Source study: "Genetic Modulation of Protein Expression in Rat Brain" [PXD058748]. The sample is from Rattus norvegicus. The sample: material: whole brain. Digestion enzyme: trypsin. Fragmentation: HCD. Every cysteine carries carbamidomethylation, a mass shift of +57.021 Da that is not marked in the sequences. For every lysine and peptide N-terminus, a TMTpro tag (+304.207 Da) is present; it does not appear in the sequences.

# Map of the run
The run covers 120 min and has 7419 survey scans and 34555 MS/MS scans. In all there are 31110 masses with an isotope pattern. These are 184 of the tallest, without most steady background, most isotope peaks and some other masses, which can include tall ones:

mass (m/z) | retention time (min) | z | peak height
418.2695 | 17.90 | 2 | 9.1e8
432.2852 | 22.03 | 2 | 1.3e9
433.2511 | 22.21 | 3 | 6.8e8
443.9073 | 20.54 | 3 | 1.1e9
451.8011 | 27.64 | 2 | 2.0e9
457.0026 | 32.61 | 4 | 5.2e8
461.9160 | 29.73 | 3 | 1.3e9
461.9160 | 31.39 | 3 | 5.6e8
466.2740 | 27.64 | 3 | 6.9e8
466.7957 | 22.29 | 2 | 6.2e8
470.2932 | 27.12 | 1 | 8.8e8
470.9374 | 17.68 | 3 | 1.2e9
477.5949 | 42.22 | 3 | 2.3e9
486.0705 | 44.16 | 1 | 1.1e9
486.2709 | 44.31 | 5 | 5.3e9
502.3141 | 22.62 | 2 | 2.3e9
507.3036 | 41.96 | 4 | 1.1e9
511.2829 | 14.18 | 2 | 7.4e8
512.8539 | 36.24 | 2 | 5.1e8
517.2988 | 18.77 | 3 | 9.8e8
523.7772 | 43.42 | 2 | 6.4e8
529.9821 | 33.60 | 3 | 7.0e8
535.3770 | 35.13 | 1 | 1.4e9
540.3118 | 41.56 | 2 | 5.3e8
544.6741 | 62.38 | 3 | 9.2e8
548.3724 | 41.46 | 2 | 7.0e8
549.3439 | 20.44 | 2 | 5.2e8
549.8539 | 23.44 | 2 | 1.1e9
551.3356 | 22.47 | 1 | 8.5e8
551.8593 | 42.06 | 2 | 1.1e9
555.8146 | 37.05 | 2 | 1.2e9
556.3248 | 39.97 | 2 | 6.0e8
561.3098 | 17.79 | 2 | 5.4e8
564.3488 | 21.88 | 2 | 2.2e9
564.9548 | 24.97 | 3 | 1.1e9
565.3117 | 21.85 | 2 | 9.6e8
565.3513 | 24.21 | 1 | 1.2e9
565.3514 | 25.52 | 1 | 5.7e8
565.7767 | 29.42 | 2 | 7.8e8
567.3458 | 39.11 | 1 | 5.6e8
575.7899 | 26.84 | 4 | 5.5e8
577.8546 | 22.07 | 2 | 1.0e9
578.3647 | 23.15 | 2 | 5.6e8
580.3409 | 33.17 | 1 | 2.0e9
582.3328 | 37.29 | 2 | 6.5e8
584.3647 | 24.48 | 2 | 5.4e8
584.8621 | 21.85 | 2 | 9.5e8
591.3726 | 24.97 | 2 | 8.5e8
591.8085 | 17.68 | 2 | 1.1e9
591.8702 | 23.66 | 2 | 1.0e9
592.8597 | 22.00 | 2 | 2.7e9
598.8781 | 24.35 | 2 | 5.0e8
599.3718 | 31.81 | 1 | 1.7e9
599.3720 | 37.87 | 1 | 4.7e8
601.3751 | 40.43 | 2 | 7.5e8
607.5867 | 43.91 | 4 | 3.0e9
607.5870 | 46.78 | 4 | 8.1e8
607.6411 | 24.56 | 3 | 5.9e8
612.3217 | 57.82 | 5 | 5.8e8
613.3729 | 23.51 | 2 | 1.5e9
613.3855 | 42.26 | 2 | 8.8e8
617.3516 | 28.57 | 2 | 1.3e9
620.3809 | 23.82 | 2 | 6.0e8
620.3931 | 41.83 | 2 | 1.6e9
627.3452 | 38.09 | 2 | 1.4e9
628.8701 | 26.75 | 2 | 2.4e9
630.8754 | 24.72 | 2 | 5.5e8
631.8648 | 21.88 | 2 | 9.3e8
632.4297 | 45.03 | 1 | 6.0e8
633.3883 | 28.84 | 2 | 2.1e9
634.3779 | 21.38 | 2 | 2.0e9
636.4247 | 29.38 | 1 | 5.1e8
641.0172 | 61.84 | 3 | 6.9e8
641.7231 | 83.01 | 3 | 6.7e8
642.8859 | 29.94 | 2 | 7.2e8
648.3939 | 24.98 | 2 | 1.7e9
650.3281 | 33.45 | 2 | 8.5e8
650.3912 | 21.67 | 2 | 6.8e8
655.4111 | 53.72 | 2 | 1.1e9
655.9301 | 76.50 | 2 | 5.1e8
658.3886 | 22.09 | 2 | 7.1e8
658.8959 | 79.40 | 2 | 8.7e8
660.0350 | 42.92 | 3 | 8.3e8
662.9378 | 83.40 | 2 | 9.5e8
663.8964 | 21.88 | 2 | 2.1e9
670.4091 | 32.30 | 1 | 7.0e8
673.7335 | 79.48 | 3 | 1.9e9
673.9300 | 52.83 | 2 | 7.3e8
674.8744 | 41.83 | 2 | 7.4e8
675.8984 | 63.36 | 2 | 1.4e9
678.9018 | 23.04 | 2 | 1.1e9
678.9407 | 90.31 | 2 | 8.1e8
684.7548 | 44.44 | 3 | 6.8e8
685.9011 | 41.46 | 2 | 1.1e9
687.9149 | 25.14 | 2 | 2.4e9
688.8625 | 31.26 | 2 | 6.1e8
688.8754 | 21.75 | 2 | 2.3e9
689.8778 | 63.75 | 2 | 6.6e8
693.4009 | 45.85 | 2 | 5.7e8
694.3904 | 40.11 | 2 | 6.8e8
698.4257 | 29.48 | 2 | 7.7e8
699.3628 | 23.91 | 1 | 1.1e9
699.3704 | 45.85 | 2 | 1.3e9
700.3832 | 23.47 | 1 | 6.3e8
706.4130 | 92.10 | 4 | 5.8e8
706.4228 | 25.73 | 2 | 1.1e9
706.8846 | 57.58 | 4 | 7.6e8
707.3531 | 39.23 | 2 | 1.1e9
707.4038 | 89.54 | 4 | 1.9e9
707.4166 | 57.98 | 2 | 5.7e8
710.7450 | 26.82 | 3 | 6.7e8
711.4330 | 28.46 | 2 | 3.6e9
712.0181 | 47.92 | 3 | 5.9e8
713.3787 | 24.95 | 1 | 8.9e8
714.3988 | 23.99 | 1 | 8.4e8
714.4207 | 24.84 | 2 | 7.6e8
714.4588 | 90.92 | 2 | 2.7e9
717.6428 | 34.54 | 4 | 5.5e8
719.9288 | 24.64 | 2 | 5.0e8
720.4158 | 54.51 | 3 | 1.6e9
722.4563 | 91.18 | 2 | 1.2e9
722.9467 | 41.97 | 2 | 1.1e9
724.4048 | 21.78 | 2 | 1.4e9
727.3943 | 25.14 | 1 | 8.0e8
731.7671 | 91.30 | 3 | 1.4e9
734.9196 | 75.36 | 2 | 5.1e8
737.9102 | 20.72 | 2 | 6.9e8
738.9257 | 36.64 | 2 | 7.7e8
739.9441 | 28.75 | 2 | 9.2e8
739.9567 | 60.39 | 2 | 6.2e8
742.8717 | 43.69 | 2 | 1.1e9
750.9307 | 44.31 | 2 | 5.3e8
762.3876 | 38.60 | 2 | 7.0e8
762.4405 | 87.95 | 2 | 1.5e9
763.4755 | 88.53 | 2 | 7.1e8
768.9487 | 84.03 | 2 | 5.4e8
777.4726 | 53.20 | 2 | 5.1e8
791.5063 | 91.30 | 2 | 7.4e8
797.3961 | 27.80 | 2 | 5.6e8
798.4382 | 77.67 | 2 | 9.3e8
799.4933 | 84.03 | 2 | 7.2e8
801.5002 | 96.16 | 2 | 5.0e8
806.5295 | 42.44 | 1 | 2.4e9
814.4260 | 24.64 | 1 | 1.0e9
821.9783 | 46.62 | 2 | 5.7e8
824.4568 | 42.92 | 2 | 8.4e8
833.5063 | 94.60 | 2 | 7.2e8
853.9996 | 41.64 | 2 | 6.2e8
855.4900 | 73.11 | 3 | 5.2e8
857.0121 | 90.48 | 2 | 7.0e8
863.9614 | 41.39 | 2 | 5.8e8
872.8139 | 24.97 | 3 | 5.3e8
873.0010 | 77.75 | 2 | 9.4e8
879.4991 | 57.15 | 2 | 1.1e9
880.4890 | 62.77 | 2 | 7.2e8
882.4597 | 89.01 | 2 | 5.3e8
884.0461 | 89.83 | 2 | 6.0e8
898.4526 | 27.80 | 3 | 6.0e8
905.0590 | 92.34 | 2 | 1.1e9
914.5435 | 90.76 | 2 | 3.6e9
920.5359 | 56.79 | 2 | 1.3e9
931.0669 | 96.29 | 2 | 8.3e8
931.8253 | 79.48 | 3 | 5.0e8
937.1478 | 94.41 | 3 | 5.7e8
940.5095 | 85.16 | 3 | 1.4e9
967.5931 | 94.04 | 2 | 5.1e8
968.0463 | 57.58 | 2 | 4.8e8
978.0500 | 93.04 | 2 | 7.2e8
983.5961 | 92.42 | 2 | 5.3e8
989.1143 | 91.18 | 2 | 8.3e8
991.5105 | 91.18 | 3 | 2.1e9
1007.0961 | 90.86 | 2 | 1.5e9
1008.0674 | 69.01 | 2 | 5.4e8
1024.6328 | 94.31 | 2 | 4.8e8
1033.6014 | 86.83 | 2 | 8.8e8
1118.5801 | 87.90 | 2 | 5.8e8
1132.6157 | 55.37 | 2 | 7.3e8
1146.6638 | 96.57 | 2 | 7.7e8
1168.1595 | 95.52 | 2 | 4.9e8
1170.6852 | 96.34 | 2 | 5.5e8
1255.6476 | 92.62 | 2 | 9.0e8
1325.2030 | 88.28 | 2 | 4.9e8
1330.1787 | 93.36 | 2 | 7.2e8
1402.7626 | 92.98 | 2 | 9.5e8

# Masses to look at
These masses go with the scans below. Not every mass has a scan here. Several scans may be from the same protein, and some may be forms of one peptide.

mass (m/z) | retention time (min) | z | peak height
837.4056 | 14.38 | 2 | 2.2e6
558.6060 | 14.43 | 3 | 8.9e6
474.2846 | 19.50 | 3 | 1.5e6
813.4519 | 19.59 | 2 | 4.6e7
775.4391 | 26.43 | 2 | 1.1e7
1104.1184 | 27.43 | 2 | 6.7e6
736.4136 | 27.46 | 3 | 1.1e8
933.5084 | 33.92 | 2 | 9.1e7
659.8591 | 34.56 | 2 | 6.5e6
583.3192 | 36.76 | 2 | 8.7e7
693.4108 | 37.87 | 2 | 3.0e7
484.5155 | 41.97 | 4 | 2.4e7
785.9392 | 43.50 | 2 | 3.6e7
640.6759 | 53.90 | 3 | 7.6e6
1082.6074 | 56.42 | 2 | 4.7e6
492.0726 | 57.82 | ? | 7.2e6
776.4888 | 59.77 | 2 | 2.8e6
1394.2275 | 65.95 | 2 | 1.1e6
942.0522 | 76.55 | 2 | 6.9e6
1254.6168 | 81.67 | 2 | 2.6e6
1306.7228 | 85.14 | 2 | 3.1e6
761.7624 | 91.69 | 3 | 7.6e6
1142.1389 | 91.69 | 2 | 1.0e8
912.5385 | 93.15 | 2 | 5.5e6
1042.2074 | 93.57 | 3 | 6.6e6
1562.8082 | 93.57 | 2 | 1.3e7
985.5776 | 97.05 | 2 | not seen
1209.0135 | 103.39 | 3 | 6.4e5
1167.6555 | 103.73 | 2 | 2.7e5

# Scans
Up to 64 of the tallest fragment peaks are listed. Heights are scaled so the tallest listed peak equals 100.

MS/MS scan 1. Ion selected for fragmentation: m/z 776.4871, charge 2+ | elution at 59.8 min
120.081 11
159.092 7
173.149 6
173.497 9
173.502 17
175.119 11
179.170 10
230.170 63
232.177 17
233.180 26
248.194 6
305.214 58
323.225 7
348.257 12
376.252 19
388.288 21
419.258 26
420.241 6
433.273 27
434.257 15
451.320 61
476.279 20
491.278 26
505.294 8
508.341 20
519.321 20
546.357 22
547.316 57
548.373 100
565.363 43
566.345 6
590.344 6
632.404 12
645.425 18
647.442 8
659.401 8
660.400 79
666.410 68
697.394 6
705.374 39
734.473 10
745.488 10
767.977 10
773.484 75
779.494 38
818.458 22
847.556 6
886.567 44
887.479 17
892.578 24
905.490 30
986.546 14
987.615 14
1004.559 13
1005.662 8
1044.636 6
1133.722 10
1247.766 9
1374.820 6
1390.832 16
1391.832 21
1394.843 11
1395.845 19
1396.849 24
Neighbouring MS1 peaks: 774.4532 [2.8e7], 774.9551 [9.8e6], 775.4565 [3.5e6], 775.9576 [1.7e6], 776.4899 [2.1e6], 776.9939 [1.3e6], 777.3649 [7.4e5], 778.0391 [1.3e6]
Possible peptides:
- NGALLITGGK (99%)
Fragment assignments: 451.320 (y1), 508.341 (y2), 565.363 (y3), 666.410 (y4), 779.494 (y5), 892.578 (y6), 1005.662 (y7), 1133.722 (y9), 419.258 (b1), 476.279 (b2), 547.316 (b3), 660.400 (b4), 773.484 (b5), 886.567 (b6), 987.615 (b7), 1044.636 (b8), 519.321 (a3), 632.404 (a4), 745.488 (a5), 767.977 (p-NH3 2+), 305.214 (cleaved tag)

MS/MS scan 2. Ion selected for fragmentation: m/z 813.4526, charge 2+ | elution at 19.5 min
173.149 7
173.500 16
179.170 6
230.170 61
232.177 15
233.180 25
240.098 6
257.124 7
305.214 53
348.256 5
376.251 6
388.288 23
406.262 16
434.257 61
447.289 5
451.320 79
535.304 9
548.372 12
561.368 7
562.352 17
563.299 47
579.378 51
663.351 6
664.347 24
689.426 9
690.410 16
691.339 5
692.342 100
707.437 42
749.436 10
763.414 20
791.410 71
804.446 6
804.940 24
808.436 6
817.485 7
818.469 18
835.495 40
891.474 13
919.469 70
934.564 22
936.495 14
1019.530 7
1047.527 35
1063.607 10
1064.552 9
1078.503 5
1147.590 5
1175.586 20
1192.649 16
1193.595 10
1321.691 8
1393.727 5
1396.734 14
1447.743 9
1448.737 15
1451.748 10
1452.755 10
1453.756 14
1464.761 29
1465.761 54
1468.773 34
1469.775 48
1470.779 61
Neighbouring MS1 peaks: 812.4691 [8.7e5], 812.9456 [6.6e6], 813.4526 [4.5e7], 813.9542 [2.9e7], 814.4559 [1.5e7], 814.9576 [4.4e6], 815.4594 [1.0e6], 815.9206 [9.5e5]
Possible peptides:
- EEEVQQQK (99%)
Fragment assignments: 451.320 (y1), 579.378 (y2), 707.437 (y3), 835.495 (y4), 934.564 (y5), 1063.607 (y6), 1192.649 (y7), 434.257 (b1), 563.299 (b2), 692.342 (b3), 791.410 (b4), 919.469 (b5), 1047.527 (b6), 1175.586 (b7), 561.368 (y2-H2O), 562.352 (y2-NH3), 689.426 (y3-H2O), 690.410 (y3-NH3), 817.485 (y4-H2O), 818.469 (y4-NH3), 406.262 (a1), 535.304 (a2), 664.347 (a3), 763.414 (a4), 891.474 (a5), 1019.530 (a6), 1147.590 (a7), 804.446 (p-H2O 2+), 804.940 (p-NH3 2+), 257.124 (internal-QQ), 305.214 (cleaved tag)

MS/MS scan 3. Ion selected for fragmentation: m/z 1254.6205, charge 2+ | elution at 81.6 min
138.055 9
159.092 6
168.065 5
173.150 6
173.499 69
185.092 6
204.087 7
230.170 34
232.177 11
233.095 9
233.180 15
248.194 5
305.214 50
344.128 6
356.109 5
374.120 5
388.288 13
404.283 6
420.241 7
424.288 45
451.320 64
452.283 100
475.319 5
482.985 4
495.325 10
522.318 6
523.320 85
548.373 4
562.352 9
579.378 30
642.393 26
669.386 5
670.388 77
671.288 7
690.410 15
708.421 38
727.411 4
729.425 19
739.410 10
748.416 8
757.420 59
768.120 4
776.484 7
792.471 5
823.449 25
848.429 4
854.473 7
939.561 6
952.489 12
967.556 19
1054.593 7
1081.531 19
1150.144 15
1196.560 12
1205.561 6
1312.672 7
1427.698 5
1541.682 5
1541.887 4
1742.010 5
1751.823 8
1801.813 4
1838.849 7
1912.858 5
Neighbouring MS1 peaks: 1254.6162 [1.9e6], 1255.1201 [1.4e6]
Possible peptides:
- FAFSPLSEEDEEDEQK (99%)
Fragment assignments: 451.320 (y1), 579.378 (y2), 708.421 (y3), 823.449 (y4), 952.489 (y5), 1081.531 (y6), 1196.560 (y7), 1541.682 (y10), 1751.823 (y12), 1838.849 (y13), 452.283 (b1), 523.320 (b2), 670.388 (b3), 757.420 (b4), 854.473 (b5), 967.556 (b6), 1054.593 (b7), 1312.672 (b9), 1427.698 (b10), 562.352 (y2-NH3), 690.410 (y3-H2O), 739.410 (b4-H2O), 424.288 (a1), 495.325 (a2), 642.393 (a3), 729.425 (a4), 939.561 (a6), 185.092 (internal-SP), 356.109 (internal-EED-H2O), 374.120 (internal-EED), 671.288 (internal-PLSEED), 305.214 (cleaved tag)

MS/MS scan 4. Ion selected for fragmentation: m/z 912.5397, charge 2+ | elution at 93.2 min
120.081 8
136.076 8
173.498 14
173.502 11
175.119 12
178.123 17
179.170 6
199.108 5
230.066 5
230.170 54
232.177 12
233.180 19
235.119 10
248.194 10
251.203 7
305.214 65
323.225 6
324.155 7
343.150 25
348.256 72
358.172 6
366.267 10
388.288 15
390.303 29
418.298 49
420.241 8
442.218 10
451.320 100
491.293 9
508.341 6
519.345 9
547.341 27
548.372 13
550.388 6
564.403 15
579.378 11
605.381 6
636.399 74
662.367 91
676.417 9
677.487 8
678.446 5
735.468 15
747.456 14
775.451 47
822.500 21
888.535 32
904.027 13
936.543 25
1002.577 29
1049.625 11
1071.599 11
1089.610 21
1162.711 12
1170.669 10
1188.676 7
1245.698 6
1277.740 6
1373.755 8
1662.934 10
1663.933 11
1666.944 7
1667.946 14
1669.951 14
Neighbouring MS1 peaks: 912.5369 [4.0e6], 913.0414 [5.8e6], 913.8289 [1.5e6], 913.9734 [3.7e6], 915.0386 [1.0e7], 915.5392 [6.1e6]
Possible peptides:
- LEDLLNSVGQK (99%)
Fragment assignments: 451.320 (y1), 579.378 (y2), 636.399 (y3), 735.468 (y4), 822.500 (y5), 936.543 (y6), 1049.625 (y7), 1162.711 (y8), 1277.740 (y9), 418.298 (b1), 547.341 (b2), 662.367 (b3), 775.451 (b4), 888.535 (b5), 1002.577 (b6), 1089.610 (b7), 1188.676 (b8), 1245.698 (b9), 1373.755 (b10), 1071.599 (b7-H2O), 1170.669 (b8-H2O), 390.303 (a1), 519.345 (a2), 747.456 (a4), 904.027 (p-NH3 2+), 358.172 (internal-NSVG), 305.214 (cleaved tag)

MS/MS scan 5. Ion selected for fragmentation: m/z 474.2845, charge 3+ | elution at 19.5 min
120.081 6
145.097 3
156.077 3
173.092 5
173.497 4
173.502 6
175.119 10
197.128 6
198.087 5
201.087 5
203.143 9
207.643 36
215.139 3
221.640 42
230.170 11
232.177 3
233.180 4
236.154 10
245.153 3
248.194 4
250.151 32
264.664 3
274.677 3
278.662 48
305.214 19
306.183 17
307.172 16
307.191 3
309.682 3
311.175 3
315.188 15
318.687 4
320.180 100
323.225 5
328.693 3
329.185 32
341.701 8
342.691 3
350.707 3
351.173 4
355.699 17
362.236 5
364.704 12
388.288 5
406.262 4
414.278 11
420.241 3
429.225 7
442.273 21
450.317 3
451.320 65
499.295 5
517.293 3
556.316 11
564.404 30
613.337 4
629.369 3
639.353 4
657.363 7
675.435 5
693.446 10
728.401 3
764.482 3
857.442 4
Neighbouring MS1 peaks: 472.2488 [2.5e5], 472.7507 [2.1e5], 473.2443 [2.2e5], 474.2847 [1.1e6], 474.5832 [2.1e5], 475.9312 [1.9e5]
Possible peptides:
- HGGTAELK (99%)
Fragment assignments: 451.320 (y1), 564.404 (y2), 693.446 (y3), 764.482 (y4), 442.273 (b1), 221.640 (b1 2+), 499.295 (b2), 250.151 (b2 2+), 556.316 (b3), 278.662 (b3 2+), 657.363 (b4), 329.185 (b4 2+), 728.401 (b5), 364.704 (b5 2+), 857.442 (b6), 429.225 (b6 2+), 675.435 (y3-H2O), 639.353 (b4-H2O), 320.180 (b4-H2O 2+), 355.699 (b5-H2O 2+), 414.278 (a1), 629.369 (a4), 145.097 (internal-TA-CO), 173.092 (internal-TA), 201.087 (internal-AE), 305.214 (cleaved tag)

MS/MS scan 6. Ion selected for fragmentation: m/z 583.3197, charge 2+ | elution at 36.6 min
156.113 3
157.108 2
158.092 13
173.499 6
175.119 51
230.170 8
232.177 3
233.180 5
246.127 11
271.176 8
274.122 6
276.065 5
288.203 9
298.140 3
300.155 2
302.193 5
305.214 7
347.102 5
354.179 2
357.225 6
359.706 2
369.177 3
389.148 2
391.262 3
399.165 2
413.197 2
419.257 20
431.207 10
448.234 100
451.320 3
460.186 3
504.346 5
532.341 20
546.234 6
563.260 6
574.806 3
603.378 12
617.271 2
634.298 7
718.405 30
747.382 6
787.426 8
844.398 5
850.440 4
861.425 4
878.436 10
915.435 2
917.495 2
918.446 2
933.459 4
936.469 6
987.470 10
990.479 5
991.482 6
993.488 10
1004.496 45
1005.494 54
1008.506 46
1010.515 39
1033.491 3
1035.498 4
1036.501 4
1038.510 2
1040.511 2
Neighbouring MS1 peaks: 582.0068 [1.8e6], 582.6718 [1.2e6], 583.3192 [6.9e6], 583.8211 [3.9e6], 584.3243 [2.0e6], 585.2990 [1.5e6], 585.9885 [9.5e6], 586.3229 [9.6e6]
Possible peptides:
- NLADCLR (99%)
Fragment assignments: 175.119 (y1), 288.203 (y2), 448.234 (y3), 563.260 (y4), 634.298 (y5), 747.382 (y6), 419.257 (b1), 532.341 (b2), 603.378 (b3), 718.405 (b4), 878.436 (b5), 157.108 (y1-H2O), 158.092 (y1-NH3), 271.176 (y2-NH3), 431.207 (y3-NH3), 546.234 (y4-NH3), 617.271 (y5-NH3), 391.262 (a1), 504.346 (a2), 850.440 (a5), 574.806 (p-NH3 2+), 246.127 (internal-CL-CO), 274.122 (internal-CL), 276.065 (internal-DC), 300.155 (internal-LAD), 347.102 (internal-ADC), 389.148 (internal-DCL), 460.186 (internal-LADC), 305.214 (cleaved tag)

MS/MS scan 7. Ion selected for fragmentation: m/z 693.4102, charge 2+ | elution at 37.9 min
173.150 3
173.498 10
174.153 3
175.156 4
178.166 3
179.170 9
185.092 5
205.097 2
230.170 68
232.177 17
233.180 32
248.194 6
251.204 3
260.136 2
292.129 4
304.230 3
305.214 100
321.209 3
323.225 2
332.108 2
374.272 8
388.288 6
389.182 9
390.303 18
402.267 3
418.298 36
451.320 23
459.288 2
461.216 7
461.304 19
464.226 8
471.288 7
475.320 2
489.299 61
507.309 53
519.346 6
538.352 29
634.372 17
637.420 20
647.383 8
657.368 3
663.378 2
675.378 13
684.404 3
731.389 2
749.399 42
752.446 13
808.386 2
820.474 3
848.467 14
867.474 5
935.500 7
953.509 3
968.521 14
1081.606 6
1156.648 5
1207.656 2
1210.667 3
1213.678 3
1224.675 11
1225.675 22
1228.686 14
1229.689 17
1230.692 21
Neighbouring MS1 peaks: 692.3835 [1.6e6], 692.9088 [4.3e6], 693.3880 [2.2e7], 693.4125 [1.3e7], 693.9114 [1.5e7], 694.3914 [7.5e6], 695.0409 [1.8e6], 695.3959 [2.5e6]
Possible peptides:
- LTDDVSK (99%)
Fragment assignments: 451.320 (y1), 538.352 (y2), 637.420 (y3), 752.446 (y4), 867.474 (y5), 968.521 (y6), 418.298 (b1), 519.346 (b2), 634.372 (b3), 749.399 (b4), 848.467 (b5), 935.500 (b6), 731.389 (b4-H2O), 390.303 (a1), 820.474 (a5), 684.404 (p-H2O 2+), 332.108 (internal-TDD), 305.214 (cleaved tag)

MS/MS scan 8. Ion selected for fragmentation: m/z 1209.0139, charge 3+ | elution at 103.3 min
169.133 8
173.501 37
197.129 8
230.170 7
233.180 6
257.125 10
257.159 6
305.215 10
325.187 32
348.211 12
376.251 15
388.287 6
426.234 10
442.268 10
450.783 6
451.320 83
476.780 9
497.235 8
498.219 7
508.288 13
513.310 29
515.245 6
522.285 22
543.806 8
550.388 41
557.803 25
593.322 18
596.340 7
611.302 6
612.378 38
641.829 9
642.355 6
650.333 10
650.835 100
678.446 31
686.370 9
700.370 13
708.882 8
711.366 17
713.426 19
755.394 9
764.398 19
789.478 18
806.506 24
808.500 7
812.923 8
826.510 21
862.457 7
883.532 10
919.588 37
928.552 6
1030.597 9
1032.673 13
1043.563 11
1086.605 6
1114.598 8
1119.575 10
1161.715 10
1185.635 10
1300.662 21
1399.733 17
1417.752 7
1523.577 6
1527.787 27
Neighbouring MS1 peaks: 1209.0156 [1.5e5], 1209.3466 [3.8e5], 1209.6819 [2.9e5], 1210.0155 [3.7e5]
Possible peptides:
- AHVTLGCAADVQPVQTGLDLLEILQQVK (99%)
Fragment assignments: 451.320 (y1), 550.388 (y2), 678.446 (y3), 806.506 (y4), 919.588 (y5), 1032.673 (y6), 1161.715 (y7), 808.500 (y11 2+), 376.251 (b1), 513.310 (b2), 257.159 (b2 2+), 612.378 (b3), 713.426 (b4), 826.510 (b5), 883.532 (b6), 442.268 (b6 2+), 1043.563 (b7), 522.285 (b7 2+), 1114.598 (b8), 557.803 (b8 2+), 1185.635 (b9), 593.322 (b9 2+), 1300.662 (b10), 650.835 (b10 2+), 1399.733 (b11), 700.370 (b11 2+), 1527.787 (b12), 764.398 (b12 2+), 812.923 (b13 2+), 862.457 (b14 2+), 1119.575 (b19 2+), 789.478 (y4-NH3), 348.211 (b4-H2O 2+), 641.829 (b10-H2O 2+), 755.394 (b12-H2O 2+), 1086.605 (a8), 169.133 (internal-PV-CO), 197.129 (internal-PV), 257.125 (internal-QQ), 325.187 (internal-VQP), 426.234 (internal-PVQT), 596.340 (internal-PVQTGL), 305.215 (cleaved tag)

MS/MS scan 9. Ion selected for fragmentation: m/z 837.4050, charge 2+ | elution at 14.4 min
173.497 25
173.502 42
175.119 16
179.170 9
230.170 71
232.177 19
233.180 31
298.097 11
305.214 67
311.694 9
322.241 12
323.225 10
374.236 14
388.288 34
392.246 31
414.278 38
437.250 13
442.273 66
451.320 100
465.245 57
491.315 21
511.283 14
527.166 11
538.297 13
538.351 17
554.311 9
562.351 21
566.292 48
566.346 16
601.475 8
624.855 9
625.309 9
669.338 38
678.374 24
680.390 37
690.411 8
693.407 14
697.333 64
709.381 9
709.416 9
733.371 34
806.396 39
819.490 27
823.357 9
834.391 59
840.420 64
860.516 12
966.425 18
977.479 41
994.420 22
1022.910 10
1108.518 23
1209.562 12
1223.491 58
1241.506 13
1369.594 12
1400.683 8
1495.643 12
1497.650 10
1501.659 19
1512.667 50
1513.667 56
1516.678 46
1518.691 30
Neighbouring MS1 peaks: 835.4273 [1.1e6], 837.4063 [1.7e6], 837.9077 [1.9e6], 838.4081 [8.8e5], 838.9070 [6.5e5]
Possible peptides:
- CTMHCNDK (99%)
Fragment assignments: 451.320 (y1), 566.346 (y2), 680.390 (y3), 840.420 (y4), 977.479 (y5), 1108.518 (y6), 1209.562 (y7), 465.245 (b1), 566.292 (b2), 697.333 (b3), 834.391 (b4), 994.420 (b5), 1223.491 (b7), 437.250 (a1), 538.297 (a2), 669.338 (a3), 806.396 (a4), 966.425 (a5), 527.166 (internal-HCND), 305.214 (cleaved tag)

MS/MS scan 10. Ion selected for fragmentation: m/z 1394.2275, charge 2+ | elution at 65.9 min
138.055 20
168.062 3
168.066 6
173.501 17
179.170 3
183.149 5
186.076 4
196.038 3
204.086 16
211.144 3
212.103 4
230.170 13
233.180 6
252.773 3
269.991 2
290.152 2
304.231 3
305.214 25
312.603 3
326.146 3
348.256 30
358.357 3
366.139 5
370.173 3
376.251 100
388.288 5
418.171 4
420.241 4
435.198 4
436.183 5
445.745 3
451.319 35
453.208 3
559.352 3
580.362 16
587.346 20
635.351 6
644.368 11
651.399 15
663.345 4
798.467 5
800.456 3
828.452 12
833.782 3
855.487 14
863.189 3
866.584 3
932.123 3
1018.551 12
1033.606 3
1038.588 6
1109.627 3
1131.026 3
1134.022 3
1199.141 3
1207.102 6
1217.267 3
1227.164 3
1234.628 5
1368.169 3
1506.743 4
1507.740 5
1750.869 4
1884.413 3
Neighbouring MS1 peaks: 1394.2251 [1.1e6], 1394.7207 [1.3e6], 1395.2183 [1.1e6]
Possible peptides:
- APNGPSPIATASGQSEYGFAEK (99%)
Fragment assignments: 451.319 (y1), 580.362 (y2), 651.399 (y3), 798.467 (y4), 855.487 (y5), 1018.551 (y6), 1234.628 (y8), 1506.743 (y11), 376.251 (b1), 587.346 (b3), 644.368 (b4), 828.452 (b6), 1038.588 (b8), 1109.627 (b9), 348.256 (a1), 559.352 (a3), 800.456 (a6), 183.149 (internal-PI-CO), 211.144 (internal-PI), 212.103 (internal-PN), 453.208 (internal-PNGPS), 305.214 (cleaved tag), 1507.740 (y11 iso1)

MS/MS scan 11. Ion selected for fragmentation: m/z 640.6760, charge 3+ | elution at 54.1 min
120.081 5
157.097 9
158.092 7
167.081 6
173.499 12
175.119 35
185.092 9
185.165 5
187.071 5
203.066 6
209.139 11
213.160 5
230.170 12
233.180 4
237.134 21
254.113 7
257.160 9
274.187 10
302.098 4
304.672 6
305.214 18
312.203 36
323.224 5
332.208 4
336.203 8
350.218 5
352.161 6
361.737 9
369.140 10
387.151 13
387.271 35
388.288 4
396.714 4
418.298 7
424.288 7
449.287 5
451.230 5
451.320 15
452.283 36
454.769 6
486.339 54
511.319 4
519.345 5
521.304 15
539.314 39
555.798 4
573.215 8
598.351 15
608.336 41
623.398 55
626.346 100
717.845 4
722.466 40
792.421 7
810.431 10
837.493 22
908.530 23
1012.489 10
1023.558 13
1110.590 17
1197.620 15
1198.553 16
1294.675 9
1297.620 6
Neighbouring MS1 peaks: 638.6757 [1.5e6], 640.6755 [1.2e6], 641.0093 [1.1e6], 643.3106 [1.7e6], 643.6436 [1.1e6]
Possible peptides:
- FSSPSSDADVHVLVR (99%)
Fragment assignments: 175.119 (y1), 274.187 (y2), 387.271 (y3), 486.339 (y4), 623.398 (y5), 312.203 (y5 2+), 722.466 (y6), 361.737 (y6 2+), 837.493 (y7), 908.530 (y8), 454.769 (y8 2+), 1023.558 (y9), 1110.590 (y10), 555.798 (y10 2+), 1197.620 (y11), 1294.675 (y12), 452.283 (b1), 539.314 (b2), 626.346 (b3), 810.431 (b5), 1012.489 (b7), 1198.553 (b9), 1297.620 (b10), 717.845 (b11 2+), 158.092 (y1-NH3), 257.160 (y2-NH3), 521.304 (b2-H2O), 608.336 (b3-H2O), 792.421 (b5-H2O), 424.288 (a1), 511.319 (a2), 598.351 (a3), 157.097 (internal-SP-CO), 167.081 (internal-SP-H2O), 185.092 (internal-SP), 185.165 (internal-VL-CO), 187.071 (internal-DA), 203.066 (internal-SD), 209.139 (internal-VH-CO), 213.160 (internal-VL), 237.134 (internal-VH), 302.098 (internal-DAD), 336.203 (internal-VHV), 350.218 (internal-HVL), 352.161 (internal-DVH), 387.151 (internal-PSSD), 449.287 (internal-VHVL), 451.230 (internal-DVHV), 573.215 (internal-PSSDAD), 120.081 (imm. F), 305.214 (cleaved tag)

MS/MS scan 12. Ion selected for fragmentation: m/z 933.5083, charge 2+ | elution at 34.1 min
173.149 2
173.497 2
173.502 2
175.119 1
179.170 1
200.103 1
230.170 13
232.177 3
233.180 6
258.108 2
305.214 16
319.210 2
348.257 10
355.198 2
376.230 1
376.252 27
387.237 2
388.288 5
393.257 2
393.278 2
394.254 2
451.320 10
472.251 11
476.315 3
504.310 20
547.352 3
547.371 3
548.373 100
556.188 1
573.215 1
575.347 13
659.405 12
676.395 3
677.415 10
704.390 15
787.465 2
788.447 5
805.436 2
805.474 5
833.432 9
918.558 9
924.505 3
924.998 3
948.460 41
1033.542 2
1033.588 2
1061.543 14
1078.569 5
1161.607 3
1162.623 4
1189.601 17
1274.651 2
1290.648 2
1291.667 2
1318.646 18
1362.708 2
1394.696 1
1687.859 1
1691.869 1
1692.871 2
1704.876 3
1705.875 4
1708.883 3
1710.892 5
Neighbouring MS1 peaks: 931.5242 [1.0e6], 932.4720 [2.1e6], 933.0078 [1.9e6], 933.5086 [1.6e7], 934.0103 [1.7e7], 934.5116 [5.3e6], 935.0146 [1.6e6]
Possible peptides:
- AQAEEDLQEPK (99%)
Fragment assignments: 451.320 (y1), 548.373 (y2), 677.415 (y3), 805.474 (y4), 918.558 (y5), 1033.588 (y6), 1162.623 (y7), 1291.667 (y8), 1362.708 (y9), 376.252 (b1), 504.310 (b2), 575.347 (b3), 704.390 (b4), 833.432 (b5), 948.460 (b6), 1061.543 (b7), 1189.601 (b8), 1318.646 (b9), 659.405 (y3-H2O), 787.465 (y4-H2O), 788.447 (y4-NH3), 1274.651 (y8-NH3), 348.257 (a1), 476.315 (a2), 547.352 (a3), 676.395 (a4), 805.436 (a5), 1033.542 (a7), 1161.607 (a8), 1290.648 (a9), 924.505 (p-H2O 2+), 924.998 (p-NH3 2+), 200.103 (internal-QA), 258.108 (internal-QE), 305.214 (cleaved tag)

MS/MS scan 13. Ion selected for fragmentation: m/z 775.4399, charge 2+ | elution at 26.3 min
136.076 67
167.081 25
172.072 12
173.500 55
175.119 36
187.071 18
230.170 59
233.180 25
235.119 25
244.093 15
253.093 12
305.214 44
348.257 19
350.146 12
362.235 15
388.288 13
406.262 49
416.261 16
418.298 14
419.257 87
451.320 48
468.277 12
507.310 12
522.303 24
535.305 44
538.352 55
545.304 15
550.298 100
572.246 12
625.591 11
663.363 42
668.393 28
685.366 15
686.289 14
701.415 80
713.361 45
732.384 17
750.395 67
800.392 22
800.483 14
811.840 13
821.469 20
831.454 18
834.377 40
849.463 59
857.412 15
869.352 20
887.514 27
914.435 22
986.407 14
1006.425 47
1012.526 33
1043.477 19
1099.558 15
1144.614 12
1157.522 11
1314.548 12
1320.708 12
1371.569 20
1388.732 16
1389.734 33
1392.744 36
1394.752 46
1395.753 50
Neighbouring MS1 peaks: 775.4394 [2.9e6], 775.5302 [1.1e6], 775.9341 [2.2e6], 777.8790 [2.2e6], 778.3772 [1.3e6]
Possible peptides:
- TEQSVYSK (99%)
Fragment assignments: 451.320 (y1), 538.352 (y2), 701.415 (y3), 800.483 (y4), 887.514 (y5), 1144.614 (y7), 406.262 (b1), 535.305 (b2), 663.363 (b3), 750.395 (b4), 849.463 (b5), 1012.526 (b6), 1099.558 (b7), 732.384 (b4-H2O), 831.454 (b5-H2O), 507.310 (a2), 821.469 (a5), 136.076 (imm. Y), 305.214 (cleaved tag)

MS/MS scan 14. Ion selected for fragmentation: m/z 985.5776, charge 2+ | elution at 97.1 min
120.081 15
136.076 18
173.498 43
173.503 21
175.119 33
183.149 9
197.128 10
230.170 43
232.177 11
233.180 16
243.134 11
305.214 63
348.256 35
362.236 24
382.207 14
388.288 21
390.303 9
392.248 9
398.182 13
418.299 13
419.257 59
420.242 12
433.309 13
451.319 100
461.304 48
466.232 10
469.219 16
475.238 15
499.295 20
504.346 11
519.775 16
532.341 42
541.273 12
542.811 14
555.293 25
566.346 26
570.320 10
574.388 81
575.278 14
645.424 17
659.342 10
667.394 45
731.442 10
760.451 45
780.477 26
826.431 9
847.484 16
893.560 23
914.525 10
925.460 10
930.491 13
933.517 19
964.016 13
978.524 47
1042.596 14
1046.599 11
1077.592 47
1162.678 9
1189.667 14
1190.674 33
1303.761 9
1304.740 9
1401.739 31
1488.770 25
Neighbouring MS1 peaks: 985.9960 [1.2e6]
Possible peptides:
- NLLDSMVLITDK (99%)
Fragment assignments: 451.319 (y1), 566.346 (y2), 667.394 (y3), 780.477 (y4), 893.560 (y5), 419.257 (b1), 532.341 (b2), 645.424 (b3), 760.451 (b4), 847.484 (b5), 978.524 (b6), 1077.592 (b7), 1190.674 (b8), 1303.761 (b9), 433.309 (y1-H2O), 504.346 (a2), 1162.678 (a8), 305.214 (cleaved tag)

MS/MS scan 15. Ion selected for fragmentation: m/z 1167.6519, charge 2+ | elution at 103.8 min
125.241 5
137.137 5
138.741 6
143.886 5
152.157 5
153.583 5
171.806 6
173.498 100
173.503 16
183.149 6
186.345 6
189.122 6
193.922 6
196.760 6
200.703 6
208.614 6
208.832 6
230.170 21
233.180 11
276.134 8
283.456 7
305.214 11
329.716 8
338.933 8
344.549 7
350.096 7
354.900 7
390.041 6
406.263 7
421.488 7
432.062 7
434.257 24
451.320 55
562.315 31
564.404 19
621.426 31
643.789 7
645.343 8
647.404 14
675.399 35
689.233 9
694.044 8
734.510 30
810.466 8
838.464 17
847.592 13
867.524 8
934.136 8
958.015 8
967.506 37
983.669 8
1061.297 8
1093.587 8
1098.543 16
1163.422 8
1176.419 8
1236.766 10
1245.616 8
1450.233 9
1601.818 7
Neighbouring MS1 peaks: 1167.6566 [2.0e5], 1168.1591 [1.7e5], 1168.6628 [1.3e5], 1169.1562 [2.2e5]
Possible peptides:
- EQLYEMFQNILGIK (99%)
Fragment assignments: 451.320 (y1), 564.404 (y2), 621.426 (y3), 734.510 (y4), 847.592 (y5), 1236.766 (y8), 434.257 (b1), 562.315 (b2), 675.399 (b3), 838.464 (b4), 967.506 (b5), 1098.543 (b6), 1245.616 (b7), 406.263 (a1), 647.404 (a3), 810.466 (a4), 276.134 (internal-FQ), 305.214 (cleaved tag)

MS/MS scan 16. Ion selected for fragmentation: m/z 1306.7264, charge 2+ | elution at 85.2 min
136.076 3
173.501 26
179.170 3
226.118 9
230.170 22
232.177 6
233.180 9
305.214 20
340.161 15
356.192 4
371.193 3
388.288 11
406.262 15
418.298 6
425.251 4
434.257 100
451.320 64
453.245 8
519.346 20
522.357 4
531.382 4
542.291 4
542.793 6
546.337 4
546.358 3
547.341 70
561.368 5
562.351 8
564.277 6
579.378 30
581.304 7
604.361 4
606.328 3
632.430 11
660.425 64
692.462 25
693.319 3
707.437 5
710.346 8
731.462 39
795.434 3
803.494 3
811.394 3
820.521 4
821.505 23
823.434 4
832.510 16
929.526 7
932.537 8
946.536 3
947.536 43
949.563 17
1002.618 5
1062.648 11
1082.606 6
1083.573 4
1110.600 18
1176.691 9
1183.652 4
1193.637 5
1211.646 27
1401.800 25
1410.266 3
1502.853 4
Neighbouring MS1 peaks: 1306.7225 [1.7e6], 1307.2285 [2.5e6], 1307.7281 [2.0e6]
Possible peptides:
- EIIATDYTPQNLQELQK (99%)
Fragment assignments: 451.320 (y1), 579.378 (y2), 692.462 (y3), 821.505 (y4), 949.563 (y5), 1062.648 (y6), 1176.691 (y7), 1401.800 (y9), 1502.853 (y10), 434.257 (b1), 547.341 (b2), 660.425 (b3), 731.462 (b4), 832.510 (b5), 947.536 (b6), 1110.600 (b7), 1211.646 (b8), 561.368 (y2-H2O), 562.351 (y2-NH3), 803.494 (y4-H2O), 932.537 (y5-NH3), 929.526 (b6-H2O), 1193.637 (b8-H2O), 406.262 (a1), 519.346 (a2), 632.430 (a3), 1082.606 (a7), 1183.652 (a8), 226.118 (internal-PQ), 340.161 (internal-PQN), 356.192 (internal-QNL), 371.193 (internal-LQE), 453.245 (internal-PQNL), 581.304 (internal-PQNLQ), 710.346 (internal-PQNLQE), 136.076 (imm. Y), 305.214 (cleaved tag)

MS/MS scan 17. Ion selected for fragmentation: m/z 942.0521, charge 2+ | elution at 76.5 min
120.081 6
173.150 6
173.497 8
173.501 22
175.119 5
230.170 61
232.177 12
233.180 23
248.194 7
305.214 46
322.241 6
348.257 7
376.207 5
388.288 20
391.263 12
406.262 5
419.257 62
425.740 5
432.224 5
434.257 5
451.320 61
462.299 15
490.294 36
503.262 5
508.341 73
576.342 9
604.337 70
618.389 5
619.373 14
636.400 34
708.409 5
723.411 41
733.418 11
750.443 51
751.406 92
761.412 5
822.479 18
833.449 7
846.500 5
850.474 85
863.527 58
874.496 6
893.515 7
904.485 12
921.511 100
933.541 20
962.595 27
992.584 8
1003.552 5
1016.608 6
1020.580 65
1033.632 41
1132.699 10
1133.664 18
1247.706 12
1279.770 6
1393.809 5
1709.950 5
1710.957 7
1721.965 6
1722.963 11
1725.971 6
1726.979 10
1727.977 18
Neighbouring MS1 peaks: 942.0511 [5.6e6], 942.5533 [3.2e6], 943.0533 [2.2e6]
Possible peptides:
- NANFVAVLNQGK (99%)
Fragment assignments: 451.320 (y1), 508.341 (y2), 636.400 (y3), 750.443 (y4), 863.527 (y5), 962.595 (y6), 1033.632 (y7), 1132.699 (y8), 1279.770 (y9), 1393.809 (y10), 419.257 (b1), 490.294 (b2), 604.337 (b3), 751.406 (b4), 850.474 (b5), 921.511 (b6), 1020.580 (b7), 1133.664 (b8), 1247.706 (b9), 618.389 (y3-H2O), 619.373 (y3-NH3), 733.418 (y4-NH3), 846.500 (y5-NH3), 1016.608 (y7-NH3), 833.449 (b5-NH3), 904.485 (b6-NH3), 1003.552 (b7-NH3), 391.263 (a1), 462.299 (a2), 576.342 (a3), 723.411 (a4), 822.479 (a5), 893.515 (a6), 992.584 (a7), 933.541 (p-NH3 2+), 432.224 (internal-ANFV), 120.081 (imm. F), 305.214 (cleaved tag)

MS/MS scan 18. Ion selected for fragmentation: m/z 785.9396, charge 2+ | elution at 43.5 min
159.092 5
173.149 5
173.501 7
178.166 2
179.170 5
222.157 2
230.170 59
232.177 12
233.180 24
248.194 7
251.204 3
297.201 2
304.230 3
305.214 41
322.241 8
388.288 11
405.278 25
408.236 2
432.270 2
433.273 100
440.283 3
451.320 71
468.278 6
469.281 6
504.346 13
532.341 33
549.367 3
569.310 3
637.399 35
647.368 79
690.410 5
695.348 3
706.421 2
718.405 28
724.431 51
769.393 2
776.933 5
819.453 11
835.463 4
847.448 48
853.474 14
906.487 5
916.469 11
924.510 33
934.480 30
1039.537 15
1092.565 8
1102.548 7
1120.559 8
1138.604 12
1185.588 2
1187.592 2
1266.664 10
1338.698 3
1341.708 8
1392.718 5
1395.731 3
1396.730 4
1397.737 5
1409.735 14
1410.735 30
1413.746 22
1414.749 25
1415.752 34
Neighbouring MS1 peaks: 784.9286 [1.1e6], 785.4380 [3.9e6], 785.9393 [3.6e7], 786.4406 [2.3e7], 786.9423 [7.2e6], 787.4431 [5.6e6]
Possible peptides:
- QVDAESWK (99%)
Fragment assignments: 451.320 (y1), 637.399 (y2), 724.431 (y3), 853.474 (y4), 924.510 (y5), 1039.537 (y6), 1138.604 (y7), 433.273 (b1), 532.341 (b2), 647.368 (b3), 718.405 (b4), 847.448 (b5), 934.480 (b6), 1120.559 (b7), 706.421 (y3-H2O), 835.463 (y4-H2O), 916.469 (b6-H2O), 1102.548 (b7-H2O), 405.278 (a1), 504.346 (a2), 690.410 (a4), 819.453 (a5), 906.487 (a6), 1092.565 (a7), 776.933 (p-H2O 2+), 159.092 (imm. W), 305.214 (cleaved tag)

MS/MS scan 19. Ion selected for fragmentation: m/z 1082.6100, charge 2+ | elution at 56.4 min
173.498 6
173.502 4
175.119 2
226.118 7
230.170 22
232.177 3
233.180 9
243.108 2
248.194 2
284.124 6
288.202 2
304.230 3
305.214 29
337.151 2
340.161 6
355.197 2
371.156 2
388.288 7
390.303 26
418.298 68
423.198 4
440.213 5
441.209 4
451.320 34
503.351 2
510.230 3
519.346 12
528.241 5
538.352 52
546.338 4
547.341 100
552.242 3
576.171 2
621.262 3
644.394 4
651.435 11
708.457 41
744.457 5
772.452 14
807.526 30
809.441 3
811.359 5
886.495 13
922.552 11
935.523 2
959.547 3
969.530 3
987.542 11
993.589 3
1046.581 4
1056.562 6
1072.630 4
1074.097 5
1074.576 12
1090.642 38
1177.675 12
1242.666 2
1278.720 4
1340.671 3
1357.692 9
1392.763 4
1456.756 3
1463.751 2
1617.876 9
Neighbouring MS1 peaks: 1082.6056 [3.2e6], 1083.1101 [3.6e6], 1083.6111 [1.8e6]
Possible peptides:
- IEPQNTSPADVGISK (99%)
Fragment assignments: 451.320 (y1), 538.352 (y2), 651.435 (y3), 708.457 (y4), 807.526 (y5), 922.552 (y6), 993.589 (y7), 1090.642 (y8), 1177.675 (y9), 1278.720 (y10), 1392.763 (y11), 1617.876 (y13), 809.441 (y13 2+), 418.298 (b1), 547.341 (b2), 644.394 (b3), 772.452 (b4), 886.495 (b5), 987.542 (b6), 1074.576 (b7), 1242.666 (b9), 1357.692 (b10), 1456.756 (b11), 1072.630 (y8-H2O), 969.530 (b6-H2O), 1056.562 (b7-H2O), 1340.671 (b10-NH3), 390.303 (a1), 519.346 (a2), 744.457 (a4), 959.547 (a6), 1046.581 (a7), 1074.097 (p-NH3 2+), 226.118 (internal-PQ), 243.108 (internal-QN), 284.124 (internal-PAD), 340.161 (internal-PQN), 371.156 (internal-SPAD), 440.213 (internal-PADVG), 441.209 (internal-PQNT), 528.241 (internal-PQNTS), 305.214 (cleaved tag)

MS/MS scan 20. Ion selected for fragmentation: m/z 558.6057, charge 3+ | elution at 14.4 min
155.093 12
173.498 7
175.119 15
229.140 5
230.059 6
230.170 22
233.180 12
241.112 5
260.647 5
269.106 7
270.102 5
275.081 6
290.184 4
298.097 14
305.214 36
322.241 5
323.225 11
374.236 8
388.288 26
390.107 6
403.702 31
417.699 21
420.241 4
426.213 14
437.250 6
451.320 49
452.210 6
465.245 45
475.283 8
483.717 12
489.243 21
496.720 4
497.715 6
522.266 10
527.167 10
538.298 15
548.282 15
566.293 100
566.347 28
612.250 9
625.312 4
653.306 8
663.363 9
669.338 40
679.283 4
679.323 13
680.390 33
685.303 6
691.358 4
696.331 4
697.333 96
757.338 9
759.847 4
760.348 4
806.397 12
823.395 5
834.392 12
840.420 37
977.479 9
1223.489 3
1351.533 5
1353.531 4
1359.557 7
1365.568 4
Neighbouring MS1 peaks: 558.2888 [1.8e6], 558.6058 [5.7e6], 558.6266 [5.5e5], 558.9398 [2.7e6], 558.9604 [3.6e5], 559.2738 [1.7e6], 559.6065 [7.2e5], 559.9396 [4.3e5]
The same neutral mass as scan 9, in a different charge state and at about the same time. Shared peaks include scan 9's b3, b4, b7, y1, y2, y3, y4 and y5.
Possible peptides:
- CTMHCNDK (99%)
Fragment assignments: 451.320 (y1), 566.347 (y2), 680.390 (y3), 840.420 (y4), 977.479 (y5), 489.243 (y5 2+), 465.245 (b1), 566.293 (b2), 697.333 (b3), 834.392 (b4), 417.699 (b4 2+), 497.715 (b5 2+), 1223.489 (b7), 612.250 (b7 2+), 663.363 (y3-NH3), 823.395 (y4-NH3), 548.282 (b2-H2O), 679.323 (b3-H2O), 437.250 (a1), 538.298 (a2), 669.338 (a3), 806.397 (a4), 241.112 (internal-MH-CO), 269.106 (internal-MH), 270.102 (internal-HC-CO), 275.081 (internal-CN), 298.097 (internal-HC), 390.107 (internal-CND), 527.167 (internal-HCND), 305.214 (cleaved tag)

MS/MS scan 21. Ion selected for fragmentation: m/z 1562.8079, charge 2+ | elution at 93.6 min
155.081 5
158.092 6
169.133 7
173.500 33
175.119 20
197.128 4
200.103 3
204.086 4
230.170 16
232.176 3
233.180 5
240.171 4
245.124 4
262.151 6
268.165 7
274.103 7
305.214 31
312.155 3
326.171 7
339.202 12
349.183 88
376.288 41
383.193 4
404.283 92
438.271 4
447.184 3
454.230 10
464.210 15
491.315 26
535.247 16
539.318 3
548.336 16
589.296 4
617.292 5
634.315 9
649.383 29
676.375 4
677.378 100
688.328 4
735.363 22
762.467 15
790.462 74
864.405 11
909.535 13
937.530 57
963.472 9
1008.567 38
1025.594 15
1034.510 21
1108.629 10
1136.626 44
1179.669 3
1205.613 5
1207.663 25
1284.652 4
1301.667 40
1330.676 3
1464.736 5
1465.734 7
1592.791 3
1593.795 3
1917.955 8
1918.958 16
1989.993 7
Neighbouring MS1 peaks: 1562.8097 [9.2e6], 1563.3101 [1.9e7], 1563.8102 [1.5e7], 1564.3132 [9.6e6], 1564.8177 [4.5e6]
Possible peptides:
- VSGELFAQAPVEQYPGIAVETVADSSR (99%)
Fragment assignments: 175.119 (y1), 262.151 (y2), 349.183 (y3), 464.210 (y4), 535.247 (y5), 634.315 (y6), 735.363 (y7), 864.405 (y8), 963.472 (y9), 1034.510 (y10), 1301.667 (y13), 1464.736 (y14), 1592.791 (y15), 1917.955 (y18), 404.283 (b1), 491.315 (b2), 548.336 (b3), 677.378 (b4), 790.462 (b5), 937.530 (b6), 1008.567 (b7), 1136.626 (b8), 1207.663 (b9), 158.092 (y1-NH3), 245.124 (y2-NH3), 447.184 (y4-NH3), 617.292 (y6-NH3), 1284.652 (y13-NH3), 376.288 (a1), 649.383 (a4), 762.467 (a5), 909.535 (a6), 1108.629 (a8), 1179.669 (a9), 155.081 (internal-PG), 169.133 (internal-PV-CO), 197.128 (internal-PV), 200.103 (internal-AQ), 268.165 (internal-APV), 274.103 (internal-SGE), 326.171 (internal-PVE), 339.202 (internal-PGIA), 438.271 (internal-PGIAV), 454.230 (internal-PVEQ), 305.214 (cleaved tag), 1465.734 (y14 iso1), 1593.795 (y15 iso1), 1918.958 (y18 iso1)

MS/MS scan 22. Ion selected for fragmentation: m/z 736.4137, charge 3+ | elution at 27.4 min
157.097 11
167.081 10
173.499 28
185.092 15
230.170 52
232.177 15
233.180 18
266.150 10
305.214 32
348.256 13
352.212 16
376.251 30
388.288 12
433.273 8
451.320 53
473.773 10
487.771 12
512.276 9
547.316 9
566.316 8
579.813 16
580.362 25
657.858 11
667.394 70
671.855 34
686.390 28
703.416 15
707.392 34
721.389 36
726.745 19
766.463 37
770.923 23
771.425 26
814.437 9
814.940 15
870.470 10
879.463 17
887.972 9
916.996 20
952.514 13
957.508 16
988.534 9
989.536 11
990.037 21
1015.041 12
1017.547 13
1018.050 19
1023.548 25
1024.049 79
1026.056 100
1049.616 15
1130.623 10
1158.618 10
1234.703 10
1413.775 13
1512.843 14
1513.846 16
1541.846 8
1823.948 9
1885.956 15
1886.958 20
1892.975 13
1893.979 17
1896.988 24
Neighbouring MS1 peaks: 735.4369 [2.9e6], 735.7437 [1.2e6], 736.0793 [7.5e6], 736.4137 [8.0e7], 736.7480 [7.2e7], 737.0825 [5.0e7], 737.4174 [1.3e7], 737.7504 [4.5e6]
Possible peptides:
- AGGGRPSSPSPSVVSEK (99%)
Fragment assignments: 451.320 (y1), 580.362 (y2), 667.394 (y3), 766.463 (y4), 1049.616 (y7), 376.251 (b1), 433.273 (b2), 547.316 (b4), 703.416 (b5), 352.212 (b5 2+), 487.771 (b8 2+), 1158.618 (b10), 579.813 (b10 2+), 671.855 (b12 2+), 721.389 (b13 2+), 770.923 (b14 2+), 814.437 (b15 2+), 879.463 (y15-NH3 2+), 686.390 (b5-NH3), 870.470 (b7-NH3), 957.508 (b8-NH3), 348.256 (a1), 1130.623 (a10), 305.214 (cleaved tag), 771.425 (b14 2+ iso1), 814.940 (b15 2+ iso1)

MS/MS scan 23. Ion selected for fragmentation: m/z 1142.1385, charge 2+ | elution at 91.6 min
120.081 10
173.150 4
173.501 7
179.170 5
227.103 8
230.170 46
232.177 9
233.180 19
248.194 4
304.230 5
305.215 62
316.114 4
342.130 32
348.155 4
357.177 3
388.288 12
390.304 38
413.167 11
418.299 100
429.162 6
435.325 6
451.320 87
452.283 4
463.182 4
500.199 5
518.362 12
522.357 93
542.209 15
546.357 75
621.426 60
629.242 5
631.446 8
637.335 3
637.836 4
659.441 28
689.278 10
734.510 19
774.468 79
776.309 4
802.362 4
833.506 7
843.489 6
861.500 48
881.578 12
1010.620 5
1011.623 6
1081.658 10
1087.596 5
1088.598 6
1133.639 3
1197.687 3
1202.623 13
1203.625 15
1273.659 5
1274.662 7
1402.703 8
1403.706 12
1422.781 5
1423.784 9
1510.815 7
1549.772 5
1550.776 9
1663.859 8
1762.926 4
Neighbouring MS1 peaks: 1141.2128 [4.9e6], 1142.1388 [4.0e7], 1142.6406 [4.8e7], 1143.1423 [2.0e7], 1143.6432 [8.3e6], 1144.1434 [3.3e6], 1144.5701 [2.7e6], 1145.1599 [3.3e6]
Possible peptides:
- LQLDSPEDAEFIVAK (99%)
Fragment assignments: 451.320 (y1), 522.357 (y2), 621.426 (y3), 734.510 (y4), 881.578 (y5), 1010.620 (y6), 1081.658 (y7), 1422.781 (y10), 418.299 (b1), 546.357 (b2), 659.441 (b3), 774.468 (b4), 861.500 (b5), 1087.596 (b7), 1202.623 (b8), 1273.659 (b9), 1402.703 (b10), 1549.772 (b11), 843.489 (b5-H2O), 390.304 (a1), 518.362 (a2), 631.446 (a3), 833.506 (a5), 227.103 (internal-PE), 316.114 (internal-EDA), 342.130 (internal-PED), 348.155 (internal-AEF), 357.177 (internal-QLD), 413.167 (internal-PEDA), 429.162 (internal-DSPE), 463.182 (internal-DAEF), 542.209 (internal-PEDAE), 689.278 (internal-PEDAEF), 120.081 (imm. F), 305.215 (cleaved tag), 1011.623 (y6 iso1), 1088.598 (b7 iso1), 1203.625 (b8 iso1), 1274.662 (b9 iso1), 1403.706 (b10 iso1), 1423.784 (y10 iso1)

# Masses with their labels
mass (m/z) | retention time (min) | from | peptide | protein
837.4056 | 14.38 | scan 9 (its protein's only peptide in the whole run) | CTMHCNDK | Fam136a (rests on one peptide)
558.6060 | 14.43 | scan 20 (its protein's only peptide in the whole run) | CTMHCNDK | Fam136a (rests on one peptide)
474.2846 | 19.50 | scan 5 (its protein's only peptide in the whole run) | HGGTAELK | Sema4d (rests on one peptide)
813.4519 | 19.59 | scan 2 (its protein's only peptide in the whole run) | EEEVQQQK | Faf2 (rests on one peptide)
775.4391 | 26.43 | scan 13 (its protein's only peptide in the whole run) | TEQSVYSK | Glmn (rests on one peptide)
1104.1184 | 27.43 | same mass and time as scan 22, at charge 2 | AGGGRPSSPSPSVVSEK | Cadps
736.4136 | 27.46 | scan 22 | AGGGRPSSPSPSVVSEK | Cadps
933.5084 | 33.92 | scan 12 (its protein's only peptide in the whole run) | AQAEEDLQEPK | Akap12 (rests on one peptide)
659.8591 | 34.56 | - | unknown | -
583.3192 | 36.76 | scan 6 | NLADCLR | Psmb2
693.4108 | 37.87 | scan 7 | LTDDVSK | Abcb1a
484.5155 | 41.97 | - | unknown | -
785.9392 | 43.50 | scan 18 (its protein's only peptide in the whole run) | QVDAESWK | Tars1 (rests on one peptide)
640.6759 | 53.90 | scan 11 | FSSPSSDADVHVLVR | Bltp3b
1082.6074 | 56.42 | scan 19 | IEPQNTSPADVGISK | Erbin
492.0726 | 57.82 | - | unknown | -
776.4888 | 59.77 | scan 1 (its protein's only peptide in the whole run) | NGALLITGGK | Pex1 (rests on one peptide)
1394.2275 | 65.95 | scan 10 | APNGPSPIATASGQSEYGFAEK | Bltp3b
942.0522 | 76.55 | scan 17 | NANFVAVLNQGK | Abcb10
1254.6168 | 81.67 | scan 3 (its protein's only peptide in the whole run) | FAFSPLSEEDEEDEQK | Tmem87a (rests on one peptide)
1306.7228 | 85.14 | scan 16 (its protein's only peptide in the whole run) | EIIATDYTPQNLQELQK | Inmt (rests on one peptide)
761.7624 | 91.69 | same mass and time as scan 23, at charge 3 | LQLDSPEDAEFIVAK | Psmd3
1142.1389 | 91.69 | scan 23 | LQLDSPEDAEFIVAK | Psmd3
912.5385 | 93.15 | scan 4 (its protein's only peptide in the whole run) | LEDLLNSVGQK | Dync2h1 (rests on one peptide)
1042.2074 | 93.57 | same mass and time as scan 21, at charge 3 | VSGELFAQAPVEQYPGIAVETVADSSR | Necap1
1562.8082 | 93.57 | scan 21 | VSGELFAQAPVEQYPGIAVETVADSSR | Necap1
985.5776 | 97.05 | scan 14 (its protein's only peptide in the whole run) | NLLDSMVLITDK | Gpc1 (rests on one peptide)
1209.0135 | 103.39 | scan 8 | AHVTLGCAADVQPVQTGLDLLEILQQVK | Cnp
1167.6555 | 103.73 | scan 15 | EQLYEMFQNILGIK | Cadps

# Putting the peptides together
- Scans 10 and 11: 2 peptides of Similar to CG31653-PA, isoform CRA_a (Bltp3b, A6IFS5). These scans cover residues 99-120 and 795-809 of its 1467 residues.
- Scans 15 and 22: 2 peptides of Calcium dependent secretion activator (Cadps, A0A8I6B2G7). These scans cover residues 82-98 and 269-282 of its 1374 residues.